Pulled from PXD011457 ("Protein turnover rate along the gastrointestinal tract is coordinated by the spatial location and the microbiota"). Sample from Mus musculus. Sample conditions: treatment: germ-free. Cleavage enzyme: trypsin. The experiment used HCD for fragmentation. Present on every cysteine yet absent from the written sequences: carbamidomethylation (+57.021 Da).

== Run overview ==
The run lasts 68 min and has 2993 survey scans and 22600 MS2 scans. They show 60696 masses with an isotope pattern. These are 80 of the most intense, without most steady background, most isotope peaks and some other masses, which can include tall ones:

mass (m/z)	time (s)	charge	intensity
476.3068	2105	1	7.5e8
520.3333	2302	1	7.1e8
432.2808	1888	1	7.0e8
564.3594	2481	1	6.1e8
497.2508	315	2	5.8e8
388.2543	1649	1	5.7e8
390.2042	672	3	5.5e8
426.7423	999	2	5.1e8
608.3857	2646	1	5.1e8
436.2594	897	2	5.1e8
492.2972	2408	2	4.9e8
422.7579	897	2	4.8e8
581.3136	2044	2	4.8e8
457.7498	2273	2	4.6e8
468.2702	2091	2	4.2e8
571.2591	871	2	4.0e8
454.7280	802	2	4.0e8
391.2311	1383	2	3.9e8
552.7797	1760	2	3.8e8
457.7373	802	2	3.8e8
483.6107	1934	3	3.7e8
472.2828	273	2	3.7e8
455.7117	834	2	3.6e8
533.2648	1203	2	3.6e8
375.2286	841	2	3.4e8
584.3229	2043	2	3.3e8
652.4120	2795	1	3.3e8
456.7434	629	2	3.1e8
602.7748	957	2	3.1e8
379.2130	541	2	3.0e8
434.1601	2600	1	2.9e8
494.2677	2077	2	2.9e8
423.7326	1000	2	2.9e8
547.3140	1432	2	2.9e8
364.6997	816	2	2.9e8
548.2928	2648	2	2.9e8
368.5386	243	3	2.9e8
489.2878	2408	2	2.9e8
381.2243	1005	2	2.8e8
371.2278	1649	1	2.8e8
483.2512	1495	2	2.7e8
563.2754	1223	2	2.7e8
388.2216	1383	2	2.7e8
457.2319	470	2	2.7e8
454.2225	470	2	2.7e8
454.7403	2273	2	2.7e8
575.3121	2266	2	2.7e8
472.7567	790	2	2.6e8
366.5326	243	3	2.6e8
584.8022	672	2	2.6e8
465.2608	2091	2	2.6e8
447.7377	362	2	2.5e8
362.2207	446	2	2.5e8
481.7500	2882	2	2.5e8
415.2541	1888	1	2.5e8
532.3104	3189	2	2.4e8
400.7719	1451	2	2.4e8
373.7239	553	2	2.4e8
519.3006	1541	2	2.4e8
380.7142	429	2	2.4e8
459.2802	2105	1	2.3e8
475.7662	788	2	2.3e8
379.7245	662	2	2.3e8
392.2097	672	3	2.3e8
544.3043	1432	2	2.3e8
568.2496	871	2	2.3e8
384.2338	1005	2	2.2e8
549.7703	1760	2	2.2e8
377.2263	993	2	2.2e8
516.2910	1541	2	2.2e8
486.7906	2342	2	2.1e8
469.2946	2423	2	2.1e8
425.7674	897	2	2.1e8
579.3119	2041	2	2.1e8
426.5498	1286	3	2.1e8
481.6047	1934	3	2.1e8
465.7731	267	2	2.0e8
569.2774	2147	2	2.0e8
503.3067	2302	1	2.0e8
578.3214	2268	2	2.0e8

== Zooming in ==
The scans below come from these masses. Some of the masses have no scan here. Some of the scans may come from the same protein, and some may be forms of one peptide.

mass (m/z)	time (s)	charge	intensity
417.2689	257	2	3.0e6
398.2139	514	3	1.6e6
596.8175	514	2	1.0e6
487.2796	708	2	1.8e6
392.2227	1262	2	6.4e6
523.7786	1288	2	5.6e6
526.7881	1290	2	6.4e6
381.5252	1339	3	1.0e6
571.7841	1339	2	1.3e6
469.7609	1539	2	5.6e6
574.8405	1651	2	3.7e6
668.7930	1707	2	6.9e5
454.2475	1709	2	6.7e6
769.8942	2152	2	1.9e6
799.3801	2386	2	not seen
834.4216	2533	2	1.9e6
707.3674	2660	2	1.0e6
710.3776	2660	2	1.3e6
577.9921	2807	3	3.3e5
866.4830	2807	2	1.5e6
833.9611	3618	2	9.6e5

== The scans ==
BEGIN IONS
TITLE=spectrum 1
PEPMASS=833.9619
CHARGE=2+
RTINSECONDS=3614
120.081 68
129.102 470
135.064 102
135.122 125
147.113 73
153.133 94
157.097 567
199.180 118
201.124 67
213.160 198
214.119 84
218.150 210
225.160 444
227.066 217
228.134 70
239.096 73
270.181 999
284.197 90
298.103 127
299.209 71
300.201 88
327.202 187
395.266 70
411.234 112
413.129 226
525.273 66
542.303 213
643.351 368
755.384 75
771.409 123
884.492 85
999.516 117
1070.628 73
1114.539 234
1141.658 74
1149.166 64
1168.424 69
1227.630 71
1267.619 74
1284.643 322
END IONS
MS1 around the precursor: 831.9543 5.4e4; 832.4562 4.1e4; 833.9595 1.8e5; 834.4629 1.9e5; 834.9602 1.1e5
Candidates, best first:
#1 GVLLGIDDLQTNQFK(+6) (prob. 0.99)
Protein: Ras GTPase-activating-like protein IQGAP2 (Iqgap2, Q3UQ44)
Peak assignments: {"153.133": "y1", "300.201": "y2", "542.303": "y4", "643.351": "y5", "771.409": "y6", "884.492": "y7", "999.516": "y8", "1114.539": "y9", "1227.630": "y10", "1284.643": "y11", "157.097": "b2", "270.181": "b3", "135.122": "y1-H2O", "411.234": "y3-NH3", "525.273": "y4-NH3", "1267.619": "y11-NH3", "129.102": "a2", "213.160": "internal VL", "284.197": "internal LLG", "120.081": "imm(F)"}

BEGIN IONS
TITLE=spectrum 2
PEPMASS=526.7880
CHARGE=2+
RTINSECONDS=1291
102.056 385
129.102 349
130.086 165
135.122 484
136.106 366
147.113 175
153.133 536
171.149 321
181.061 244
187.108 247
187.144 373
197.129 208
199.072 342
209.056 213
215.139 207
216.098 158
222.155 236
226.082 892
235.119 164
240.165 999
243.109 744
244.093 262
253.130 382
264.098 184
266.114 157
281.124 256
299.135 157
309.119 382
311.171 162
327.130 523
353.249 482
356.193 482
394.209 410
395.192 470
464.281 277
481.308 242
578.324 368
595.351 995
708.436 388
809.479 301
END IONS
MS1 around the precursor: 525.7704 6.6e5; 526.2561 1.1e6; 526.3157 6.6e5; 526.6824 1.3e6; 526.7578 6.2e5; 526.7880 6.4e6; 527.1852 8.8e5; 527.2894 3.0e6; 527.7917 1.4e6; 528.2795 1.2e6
Candidates, best first:
#1 ENTLNQLSK(+6) (prob. 0.99)
Protein: Ras GTPase-activating-like protein IQGAP2 (Iqgap2, Q3UQ44)
Peak assignments: {"153.133": "y1", "240.165": "y2", "353.249": "y3", "481.308": "y4", "595.351": "y5", "708.436": "y6", "809.479": "y7", "244.093": "b2", "135.122": "y1-H2O", "136.106": "y1-NH3", "222.155": "y2-H2O", "464.281": "y4-NH3", "578.324": "y5-NH3", "226.082": "b2-H2O", "327.130": "b3-H2O", "102.056": "a1", "216.098": "a2", "187.144": "internal TL-CO", "197.129": "internal TL-H2O", "215.139": "internal TL", "243.109": "internal NQ", "356.193": "internal LNQ"}

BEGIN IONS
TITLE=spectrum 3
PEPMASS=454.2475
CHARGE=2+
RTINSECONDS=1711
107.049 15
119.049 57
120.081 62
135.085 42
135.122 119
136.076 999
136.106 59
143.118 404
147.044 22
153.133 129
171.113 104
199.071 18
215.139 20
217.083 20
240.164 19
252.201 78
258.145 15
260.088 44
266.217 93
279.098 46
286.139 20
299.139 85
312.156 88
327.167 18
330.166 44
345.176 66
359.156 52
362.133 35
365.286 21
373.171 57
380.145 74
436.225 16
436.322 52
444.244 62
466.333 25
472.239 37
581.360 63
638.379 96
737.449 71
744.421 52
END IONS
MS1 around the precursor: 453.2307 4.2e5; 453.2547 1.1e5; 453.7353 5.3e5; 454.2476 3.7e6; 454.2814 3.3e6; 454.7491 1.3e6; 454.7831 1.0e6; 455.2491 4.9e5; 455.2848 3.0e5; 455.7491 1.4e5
Candidates, best first:
#1 YYDTLVK(+6) (prob. 0.99)
Protein: Ras GTPase-activating-like protein IQGAP2 (Iqgap2, Q3UQ44)
Peak assignments: {"153.133": "y1", "252.201": "y2", "365.286": "y3", "466.333": "y4", "581.360": "y5", "744.421": "y6", "135.122": "y1-H2O", "136.106": "y1-NH3", "299.139": "a2", "199.071": "internal DT-H2O", "215.139": "internal TL", "217.083": "internal DT", "279.098": "internal YD", "312.156": "internal DTL-H2O", "330.166": "internal DTL", "362.133": "internal YDT-H2O", "380.145": "internal YDT", "136.076": "imm(Y)"}

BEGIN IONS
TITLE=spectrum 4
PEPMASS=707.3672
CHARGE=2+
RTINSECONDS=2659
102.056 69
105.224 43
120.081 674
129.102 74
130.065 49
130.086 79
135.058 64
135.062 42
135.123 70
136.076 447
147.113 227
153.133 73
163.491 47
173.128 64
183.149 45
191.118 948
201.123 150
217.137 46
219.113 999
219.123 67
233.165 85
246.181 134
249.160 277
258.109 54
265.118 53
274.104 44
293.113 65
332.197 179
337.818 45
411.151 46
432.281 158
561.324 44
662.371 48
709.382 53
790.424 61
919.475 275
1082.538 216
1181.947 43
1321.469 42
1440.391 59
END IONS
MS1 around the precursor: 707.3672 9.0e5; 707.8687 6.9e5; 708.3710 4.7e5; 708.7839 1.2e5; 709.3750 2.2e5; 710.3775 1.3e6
Candidates, best first:
#1 AFLYEQTESVVK (prob. 0.99)
Protein: Ras GTPase-activating-like protein IQGAP2 (Iqgap2, Q3UQ44)
Peak assignments: {"147.113": "y1", "246.181": "y2", "432.281": "y4", "561.324": "y5", "662.371": "y6", "790.424": "y7", "919.475": "y8", "1082.538": "y9", "219.113": "b2", "332.197": "b3", "129.102": "y1-H2O", "130.086": "y1-NH3", "191.118": "a2", "258.109": "internal EQ", "265.118": "internal YE-CO", "293.113": "internal YE", "102.056": "imm(E)", "120.081": "imm(F)", "136.076": "imm(Y)"}

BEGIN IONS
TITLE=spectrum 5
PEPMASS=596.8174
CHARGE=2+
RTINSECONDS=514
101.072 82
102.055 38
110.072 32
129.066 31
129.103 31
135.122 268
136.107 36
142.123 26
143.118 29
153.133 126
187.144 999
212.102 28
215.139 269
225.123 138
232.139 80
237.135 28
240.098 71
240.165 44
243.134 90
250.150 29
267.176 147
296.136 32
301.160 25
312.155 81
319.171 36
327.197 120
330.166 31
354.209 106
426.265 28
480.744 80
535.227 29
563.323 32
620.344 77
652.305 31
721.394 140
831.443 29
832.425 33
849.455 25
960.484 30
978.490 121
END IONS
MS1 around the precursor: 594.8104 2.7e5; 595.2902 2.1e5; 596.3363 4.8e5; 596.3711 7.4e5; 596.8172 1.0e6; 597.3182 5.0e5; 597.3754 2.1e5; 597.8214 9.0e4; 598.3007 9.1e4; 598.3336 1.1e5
Candidates, best first:
#1 TLEQTGHVSSK(+6) (prob. 0.99)
Protein: Ras GTPase-activating-like protein IQGAP2 (Iqgap2, Q3UQ44)
Peak assignments: {"153.133": "y1", "240.165": "y2", "327.197": "y3", "426.265": "y4", "563.323": "y5", "620.344": "y6", "721.394": "y7", "849.455": "y8", "978.490": "y9", "215.139": "b2", "135.122": "y1-H2O", "136.107": "y1-NH3", "831.443": "y8-H2O", "832.425": "y8-NH3", "960.484": "y9-H2O", "480.744": "y9-H2O²⁺", "187.144": "a2", "225.123": "internal LE-H2O", "237.135": "internal HV", "243.134": "internal LE", "296.136": "internal TGH", "101.072": "imm(Q)", "102.055": "imm(E)", "110.072": "imm(H)"}

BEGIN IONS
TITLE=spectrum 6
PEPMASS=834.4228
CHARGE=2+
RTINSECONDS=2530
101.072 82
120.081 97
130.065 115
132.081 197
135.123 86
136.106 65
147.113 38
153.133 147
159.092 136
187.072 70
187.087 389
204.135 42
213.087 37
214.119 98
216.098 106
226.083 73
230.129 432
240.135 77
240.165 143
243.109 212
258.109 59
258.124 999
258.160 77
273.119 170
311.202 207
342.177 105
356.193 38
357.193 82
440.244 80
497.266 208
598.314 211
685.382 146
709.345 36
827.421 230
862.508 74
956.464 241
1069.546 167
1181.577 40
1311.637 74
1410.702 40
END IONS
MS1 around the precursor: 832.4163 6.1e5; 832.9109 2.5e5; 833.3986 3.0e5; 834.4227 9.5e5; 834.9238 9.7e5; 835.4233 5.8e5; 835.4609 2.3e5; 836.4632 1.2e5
Candidates, best first:
#1 AWVNQLETQTGEASK(+6) (prob. 0.99)
Protein: Ras GTPase-activating-like protein IQGAP2 (Iqgap2, Q3UQ44)
Peak assignments: {"153.133": "y1", "240.165": "y2", "311.202": "y3", "440.244": "y4", "497.266": "y5", "598.314": "y6", "827.421": "y8", "956.464": "y9", "1069.546": "y10", "1311.637": "y12", "258.124": "b2", "357.193": "b3", "135.123": "y1-H2O", "136.106": "y1-NH3", "709.345": "y7-NH3", "230.129": "a2", "187.072": "internal GE", "214.119": "internal VN", "243.109": "internal NQ", "258.109": "internal GEA", "342.177": "internal VNQ", "356.193": "internal NQL", "101.072": "imm(Q)", "159.092": "imm(W)"}

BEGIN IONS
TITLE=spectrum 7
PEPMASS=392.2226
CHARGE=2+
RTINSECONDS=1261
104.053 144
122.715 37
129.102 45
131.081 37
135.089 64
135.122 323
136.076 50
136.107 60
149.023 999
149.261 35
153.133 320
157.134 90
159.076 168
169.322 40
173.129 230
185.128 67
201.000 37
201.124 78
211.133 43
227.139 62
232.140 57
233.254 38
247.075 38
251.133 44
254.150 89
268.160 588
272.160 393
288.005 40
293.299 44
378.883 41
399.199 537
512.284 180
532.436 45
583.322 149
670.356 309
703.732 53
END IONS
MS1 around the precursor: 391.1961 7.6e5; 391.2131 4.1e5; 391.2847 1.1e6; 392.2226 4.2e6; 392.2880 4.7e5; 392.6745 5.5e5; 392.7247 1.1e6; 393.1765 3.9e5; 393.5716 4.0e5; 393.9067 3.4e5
Candidates, best first:
#1 ISALMDK(+6) (prob. 0.99)
Protein: Charged multivesicular body protein 1B1 (Chmp1b1, Q99LU0) (or a close relative)
Peak assignments: {"153.133": "y1", "268.160": "y2", "399.199": "y3", "512.284": "y4", "583.322": "y5", "670.356": "y6", "201.124": "b2", "272.160": "b3", "135.122": "y1-H2O", "136.107": "y1-NH3", "251.133": "y2-NH3", "254.150": "b3-H2O", "173.129": "a2", "131.081": "internal SA-CO", "157.134": "internal AL-CO", "159.076": "internal SA", "185.128": "internal AL", "247.075": "internal MD", "104.053": "imm(M)"}

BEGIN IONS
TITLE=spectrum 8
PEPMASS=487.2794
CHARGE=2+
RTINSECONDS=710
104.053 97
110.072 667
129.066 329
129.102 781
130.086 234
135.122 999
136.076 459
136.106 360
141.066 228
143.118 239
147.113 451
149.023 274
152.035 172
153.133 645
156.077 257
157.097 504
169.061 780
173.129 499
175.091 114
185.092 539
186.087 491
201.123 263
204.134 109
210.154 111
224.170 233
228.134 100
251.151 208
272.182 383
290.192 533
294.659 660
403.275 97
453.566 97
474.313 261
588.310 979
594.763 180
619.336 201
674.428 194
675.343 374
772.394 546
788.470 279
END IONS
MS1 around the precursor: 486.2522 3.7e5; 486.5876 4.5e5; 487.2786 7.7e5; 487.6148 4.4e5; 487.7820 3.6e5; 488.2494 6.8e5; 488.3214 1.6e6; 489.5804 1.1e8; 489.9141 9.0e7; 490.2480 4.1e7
Candidates, best first:
#1 GQNSLALHK(+6) (prob. 0.99)
Protein: Ras-related protein Ral-A (Rala, P63321)
Peak assignments: {"153.133": "y1", "290.192": "y2", "403.275": "y3", "474.313": "y4", "674.428": "y6", "788.470": "y7", "186.087": "b2", "135.122": "y1-H2O", "136.106": "y1-NH3", "272.182": "y2-H2O", "169.061": "b2-NH3", "110.072": "imm(H)"}

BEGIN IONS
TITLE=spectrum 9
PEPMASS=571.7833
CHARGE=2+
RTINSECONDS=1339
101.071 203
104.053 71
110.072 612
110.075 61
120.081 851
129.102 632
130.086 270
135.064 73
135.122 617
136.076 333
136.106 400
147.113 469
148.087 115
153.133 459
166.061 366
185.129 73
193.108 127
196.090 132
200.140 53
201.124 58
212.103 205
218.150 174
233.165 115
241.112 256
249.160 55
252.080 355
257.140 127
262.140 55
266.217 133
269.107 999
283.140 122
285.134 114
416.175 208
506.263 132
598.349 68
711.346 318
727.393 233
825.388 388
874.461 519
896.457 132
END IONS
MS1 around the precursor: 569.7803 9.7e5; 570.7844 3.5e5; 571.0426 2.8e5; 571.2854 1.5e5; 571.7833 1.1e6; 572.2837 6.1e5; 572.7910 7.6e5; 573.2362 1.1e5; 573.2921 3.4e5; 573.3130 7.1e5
Candidates, best first:
#1 MHFESGSTLK(+6) (prob. 0.99)
Protein: Ubiquitin carboxyl-terminal hydrolase isozyme L3 (Uchl3, Q9JKB1)
Peak assignments: {"153.133": "y1", "266.217": "y2", "598.349": "y6", "727.393": "y7", "874.461": "y8", "506.263": "y9²⁺", "269.107": "b2", "416.175": "b3", "135.122": "y1-H2O", "136.106": "y1-NH3", "241.112": "a2", "257.140": "internal HF-CO", "285.134": "internal HF", "104.053": "imm(M)", "110.072": "imm(H)", "120.081": "imm(F)"}

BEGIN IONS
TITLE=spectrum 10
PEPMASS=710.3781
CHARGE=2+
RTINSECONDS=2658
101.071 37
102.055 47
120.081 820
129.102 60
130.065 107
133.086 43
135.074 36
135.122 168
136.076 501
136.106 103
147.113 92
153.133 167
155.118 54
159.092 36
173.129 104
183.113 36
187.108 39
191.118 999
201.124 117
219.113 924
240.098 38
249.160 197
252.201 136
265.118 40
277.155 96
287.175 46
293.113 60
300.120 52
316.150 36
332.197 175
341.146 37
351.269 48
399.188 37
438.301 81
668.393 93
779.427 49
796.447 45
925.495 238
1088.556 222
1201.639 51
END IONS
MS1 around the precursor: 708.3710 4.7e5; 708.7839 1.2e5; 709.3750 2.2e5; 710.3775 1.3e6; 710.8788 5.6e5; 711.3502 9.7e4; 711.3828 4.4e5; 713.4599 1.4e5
Against scan 4, this peptide measures about 6.02 Da heavier. Shared peaks include that scan's b2 and b3. Moved by the same mass: scan 4's y1 to 153.133, y2 to 252.201, y4 to 438.301, y6 to 668.393, y7 to 796.447.
Candidates, best first:
#1 AFLYEQTESVVK(+6) (prob. 0.99)
Protein: Ras GTPase-activating-like protein IQGAP2 (Iqgap2, Q3UQ44)
Peak assignments: {"153.133": "y1", "252.201": "y2", "351.269": "y3", "438.301": "y4", "668.393": "y6", "796.447": "y7", "925.495": "y8", "1088.556": "y9", "1201.639": "y10", "219.113": "b2", "332.197": "b3", "135.122": "y1-H2O", "136.106": "y1-NH3", "779.427": "y7-NH3", "191.118": "a2", "187.108": "internal SV", "249.160": "internal LY-CO", "265.118": "internal YE-CO", "277.155": "internal LY", "293.113": "internal YE", "316.150": "internal ESV", "101.071": "imm(Q)", "102.055": "imm(E)", "120.081": "imm(F)", "136.076": "imm(Y)"}

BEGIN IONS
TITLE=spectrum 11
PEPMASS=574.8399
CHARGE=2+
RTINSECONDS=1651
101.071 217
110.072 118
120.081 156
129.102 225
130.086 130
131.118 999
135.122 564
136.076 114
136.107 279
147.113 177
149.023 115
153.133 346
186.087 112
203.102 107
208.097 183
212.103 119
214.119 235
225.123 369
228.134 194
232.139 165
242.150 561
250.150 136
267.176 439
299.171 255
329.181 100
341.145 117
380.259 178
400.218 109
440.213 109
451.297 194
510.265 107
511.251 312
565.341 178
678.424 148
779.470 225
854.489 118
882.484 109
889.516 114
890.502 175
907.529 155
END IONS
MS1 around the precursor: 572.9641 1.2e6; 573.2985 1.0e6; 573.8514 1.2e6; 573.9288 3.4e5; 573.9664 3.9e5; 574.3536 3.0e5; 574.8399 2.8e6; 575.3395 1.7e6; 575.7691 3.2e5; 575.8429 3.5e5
Candidates, best first:
#1 LQQTLNALNK(+6) (prob. 0.99)
Protein: Ras GTPase-activating-like protein IQGAP2 (Iqgap2, Q3UQ44)
Peak assignments: {"153.133": "y1", "267.176": "y2", "380.259": "y3", "451.297": "y4", "565.341": "y5", "678.424": "y6", "779.470": "y7", "907.529": "y8", "242.150": "b2", "135.122": "y1-H2O", "136.107": "y1-NH3", "250.150": "y2-NH3", "889.516": "y8-H2O", "890.502": "y8-NH3", "225.123": "b2-NH3", "299.171": "internal LNA", "329.181": "internal TLN", "400.218": "internal TLNA", "101.071": "imm(Q)"}

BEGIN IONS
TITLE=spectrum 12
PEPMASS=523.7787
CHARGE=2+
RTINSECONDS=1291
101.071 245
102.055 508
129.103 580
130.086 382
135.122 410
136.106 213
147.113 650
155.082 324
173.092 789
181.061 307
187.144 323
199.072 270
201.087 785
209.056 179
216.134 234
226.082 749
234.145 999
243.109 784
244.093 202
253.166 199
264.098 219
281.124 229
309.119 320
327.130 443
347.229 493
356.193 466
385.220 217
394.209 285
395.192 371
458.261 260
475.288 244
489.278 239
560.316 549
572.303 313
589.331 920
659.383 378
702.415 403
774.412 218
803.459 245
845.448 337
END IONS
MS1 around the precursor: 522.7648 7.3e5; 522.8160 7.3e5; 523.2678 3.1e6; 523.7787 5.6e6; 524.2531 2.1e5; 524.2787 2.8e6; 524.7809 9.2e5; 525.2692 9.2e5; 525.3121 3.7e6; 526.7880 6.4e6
Compared with scan 2, the neutral mass is about 6.02 Da lighter. The peaks in common include scan 2's b2. Shifted by that mass: scan 2's y1 to 147.113, y2 to 234.145, y3 to 347.229, y4 to 475.288, y5 to 589.331.
Candidates, best first:
#1 ENTLNQLSK (prob. 0.99)
Protein: Ras GTPase-activating-like protein IQGAP2 (Iqgap2, Q3UQ44)
Peak assignments: {"147.113": "y1", "234.145": "y2", "347.229": "y3", "475.288": "y4", "589.331": "y5", "702.415": "y6", "803.459": "y7", "244.093": "b2", "129.103": "y1-H2O", "130.086": "y1-NH3", "216.134": "y2-H2O", "458.261": "y4-NH3", "572.303": "y5-NH3", "226.082": "b2-H2O", "327.130": "b3-H2O", "102.055": "a1", "243.109": "internal NQ", "356.193": "internal LNQ", "101.071": "imm(Q)"}

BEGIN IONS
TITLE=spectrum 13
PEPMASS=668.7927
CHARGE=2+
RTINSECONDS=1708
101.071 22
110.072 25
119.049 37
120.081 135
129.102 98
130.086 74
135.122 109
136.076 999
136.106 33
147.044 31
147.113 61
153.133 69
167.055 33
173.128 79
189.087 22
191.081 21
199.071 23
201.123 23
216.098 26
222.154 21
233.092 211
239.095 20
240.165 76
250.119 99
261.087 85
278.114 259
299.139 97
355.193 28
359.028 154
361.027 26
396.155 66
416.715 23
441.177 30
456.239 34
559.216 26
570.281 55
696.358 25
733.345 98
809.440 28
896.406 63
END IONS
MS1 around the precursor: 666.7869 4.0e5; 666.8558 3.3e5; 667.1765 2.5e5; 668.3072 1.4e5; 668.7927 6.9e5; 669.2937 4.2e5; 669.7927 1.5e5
Candidates, best first:
#1 YNYYYNTDSK(+6) (prob. 0.99)
Protein: Ras GTPase-activating-like protein IQGAP2 (Iqgap2, Q3UQ44)
Peak assignments: {"153.133": "y1", "240.165": "y2", "355.193": "y3", "456.239": "y4", "570.281": "y5", "733.345": "y6", "896.406": "y7", "278.114": "b2", "441.177": "b3", "135.122": "y1-H2O", "136.106": "y1-NH3", "222.154": "y2-H2O", "261.087": "b2-NH3", "250.119": "a2", "216.098": "internal NT", "136.076": "imm(Y)"}

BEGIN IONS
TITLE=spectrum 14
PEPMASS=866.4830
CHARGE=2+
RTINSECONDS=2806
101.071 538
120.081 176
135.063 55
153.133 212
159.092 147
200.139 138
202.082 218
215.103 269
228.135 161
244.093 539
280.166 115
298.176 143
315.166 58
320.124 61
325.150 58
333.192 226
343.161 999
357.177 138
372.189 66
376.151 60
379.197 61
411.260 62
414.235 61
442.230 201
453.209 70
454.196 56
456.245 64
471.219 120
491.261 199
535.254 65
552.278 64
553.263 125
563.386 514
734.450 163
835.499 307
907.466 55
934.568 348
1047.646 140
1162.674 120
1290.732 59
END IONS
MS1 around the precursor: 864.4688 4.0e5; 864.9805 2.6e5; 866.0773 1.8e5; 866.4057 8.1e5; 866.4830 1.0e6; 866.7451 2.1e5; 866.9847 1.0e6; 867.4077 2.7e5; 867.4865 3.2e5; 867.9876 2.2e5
Candidates, best first:
#1 VDQVQDIVTGNPTVIK(+6) (prob. 0.99)
Protein: Ras GTPase-activating-like protein IQGAP2 (Iqgap2, Q3UQ44)
Peak assignments: {"153.133": "y1", "563.386": "y5", "734.450": "y7", "835.499": "y8", "934.568": "y9", "1047.646": "y10", "1162.674": "y11", "1290.732": "y12", "215.103": "b2", "343.161": "b3", "442.230": "b4", "325.150": "b3-H2O", "552.278": "b5-H2O", "553.263": "b5-NH3", "315.166": "a3", "414.235": "a4", "200.139": "internal QV-CO", "228.135": "internal QV", "244.093": "internal DQ", "280.166": "internal PTV-H2O", "298.176": "internal PTV", "357.177": "internal QDI", "372.189": "internal VTGN", "411.260": "internal PTVI", "456.245": "internal VQDI", "471.219": "internal DQVQ", "101.071": "imm(Q)"}

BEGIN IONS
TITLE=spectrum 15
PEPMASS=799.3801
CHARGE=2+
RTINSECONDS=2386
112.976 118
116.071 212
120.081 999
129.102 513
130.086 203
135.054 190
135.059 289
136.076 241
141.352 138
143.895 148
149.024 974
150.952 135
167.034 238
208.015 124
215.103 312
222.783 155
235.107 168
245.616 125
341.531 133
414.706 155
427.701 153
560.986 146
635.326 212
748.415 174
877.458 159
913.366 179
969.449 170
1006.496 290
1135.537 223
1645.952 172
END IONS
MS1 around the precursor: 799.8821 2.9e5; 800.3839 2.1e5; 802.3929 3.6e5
Candidates, best first:
#1 VDFTEEEISNMRK (prob. 0.99)
Protein: Ras GTPase-activating-like protein IQGAP2 (Iqgap2, Q3UQ44)
Peak assignments: {"635.326": "y5", "748.415": "y6", "877.458": "y7", "1006.496": "y8", "1135.537": "y9", "215.103": "b2", "129.102": "y1-H2O", "130.086": "y1-NH3", "120.081": "imm(F)"}

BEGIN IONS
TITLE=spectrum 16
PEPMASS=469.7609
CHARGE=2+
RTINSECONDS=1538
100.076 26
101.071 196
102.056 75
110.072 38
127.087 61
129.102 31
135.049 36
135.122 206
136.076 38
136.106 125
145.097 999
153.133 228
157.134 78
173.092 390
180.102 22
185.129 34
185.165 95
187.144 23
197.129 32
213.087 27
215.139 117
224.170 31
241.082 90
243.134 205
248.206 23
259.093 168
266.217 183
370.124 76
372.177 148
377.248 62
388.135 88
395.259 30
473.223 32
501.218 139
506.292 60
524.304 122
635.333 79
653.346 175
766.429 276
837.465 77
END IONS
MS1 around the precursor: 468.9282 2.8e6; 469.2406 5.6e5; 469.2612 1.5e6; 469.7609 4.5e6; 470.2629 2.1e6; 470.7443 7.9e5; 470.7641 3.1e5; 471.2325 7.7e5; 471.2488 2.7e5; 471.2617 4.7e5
Candidates, best first:
#1 TALEEEIK(+6) (prob. 0.99)
Protein: Ras GTPase-activating-like protein IQGAP2 (Iqgap2, Q3UQ44)
Peak assignments: {"153.133": "y1", "266.217": "y2", "395.259": "y3", "524.304": "y4", "653.346": "y5", "766.429": "y6", "837.465": "y7", "173.092": "b2", "135.122": "y1-H2O", "136.106": "y1-NH3", "248.206": "y2-H2O", "377.248": "y3-H2O", "506.292": "y4-H2O", "635.333": "y5-H2O", "145.097": "a2", "157.134": "internal AL-CO", "185.129": "internal AL", "215.139": "internal LE-CO", "241.082": "internal EE-H2O", "243.134": "internal LE", "259.093": "internal EE", "370.124": "internal EEE-H2O", "372.177": "internal LEE", "388.135": "internal EEE", "501.218": "internal LEEE", "102.056": "imm(E)"}

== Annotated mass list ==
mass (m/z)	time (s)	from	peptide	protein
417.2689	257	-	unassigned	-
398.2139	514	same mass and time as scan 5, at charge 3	TLEQTGHVSSK(+6)	Iqgap2
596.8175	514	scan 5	TLEQTGHVSSK(+6)	Iqgap2
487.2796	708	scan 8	GQNSLALHK(+6)	Rala
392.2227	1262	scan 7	ISALMDK(+6)	Chmp1b1 (or a close relative)
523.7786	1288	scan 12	ENTLNQLSK	Iqgap2
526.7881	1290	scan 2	ENTLNQLSK(+6)	Iqgap2
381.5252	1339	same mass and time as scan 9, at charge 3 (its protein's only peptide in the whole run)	MHFESGSTLK(+6)	Uchl3 (rests on one peptide)
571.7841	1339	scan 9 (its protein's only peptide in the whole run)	MHFESGSTLK(+6)	Uchl3 (rests on one peptide)
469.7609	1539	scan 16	TALEEEIK(+6)	Iqgap2
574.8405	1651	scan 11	LQQTLNALNK(+6)	Iqgap2
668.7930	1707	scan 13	YNYYYNTDSK(+6)	Iqgap2
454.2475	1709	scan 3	YYDTLVK(+6)	Iqgap2
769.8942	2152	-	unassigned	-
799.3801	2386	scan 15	VDFTEEEISNMRK	Iqgap2
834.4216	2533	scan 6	AWVNQLETQTGEASK(+6)	Iqgap2
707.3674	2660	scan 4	AFLYEQTESVVK	Iqgap2
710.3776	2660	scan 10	AFLYEQTESVVK(+6)	Iqgap2
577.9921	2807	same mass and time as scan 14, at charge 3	VDQVQDIVTGNPTVIK(+6)	Iqgap2
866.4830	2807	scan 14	VDQVQDIVTGNPTVIK(+6)	Iqgap2
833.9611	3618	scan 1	GVLLGIDDLQTNQFK(+6)	Iqgap2

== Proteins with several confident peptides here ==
- Scans 1, 2, 3, 4, 5, 6, 10, 11, 12, 13, 14, 15 and 16: 11 peptides of Ras GTPase-activating-like protein IQGAP2 (Iqgap2, Q3UQ44). These scans cover residues 172-184, 579-585, 609-618, 685-696, 941-948, 951-966, 1010-1024, 1267-1275, 1380-1390, 1421-1430 and 1490-1504 of its 1575 residues.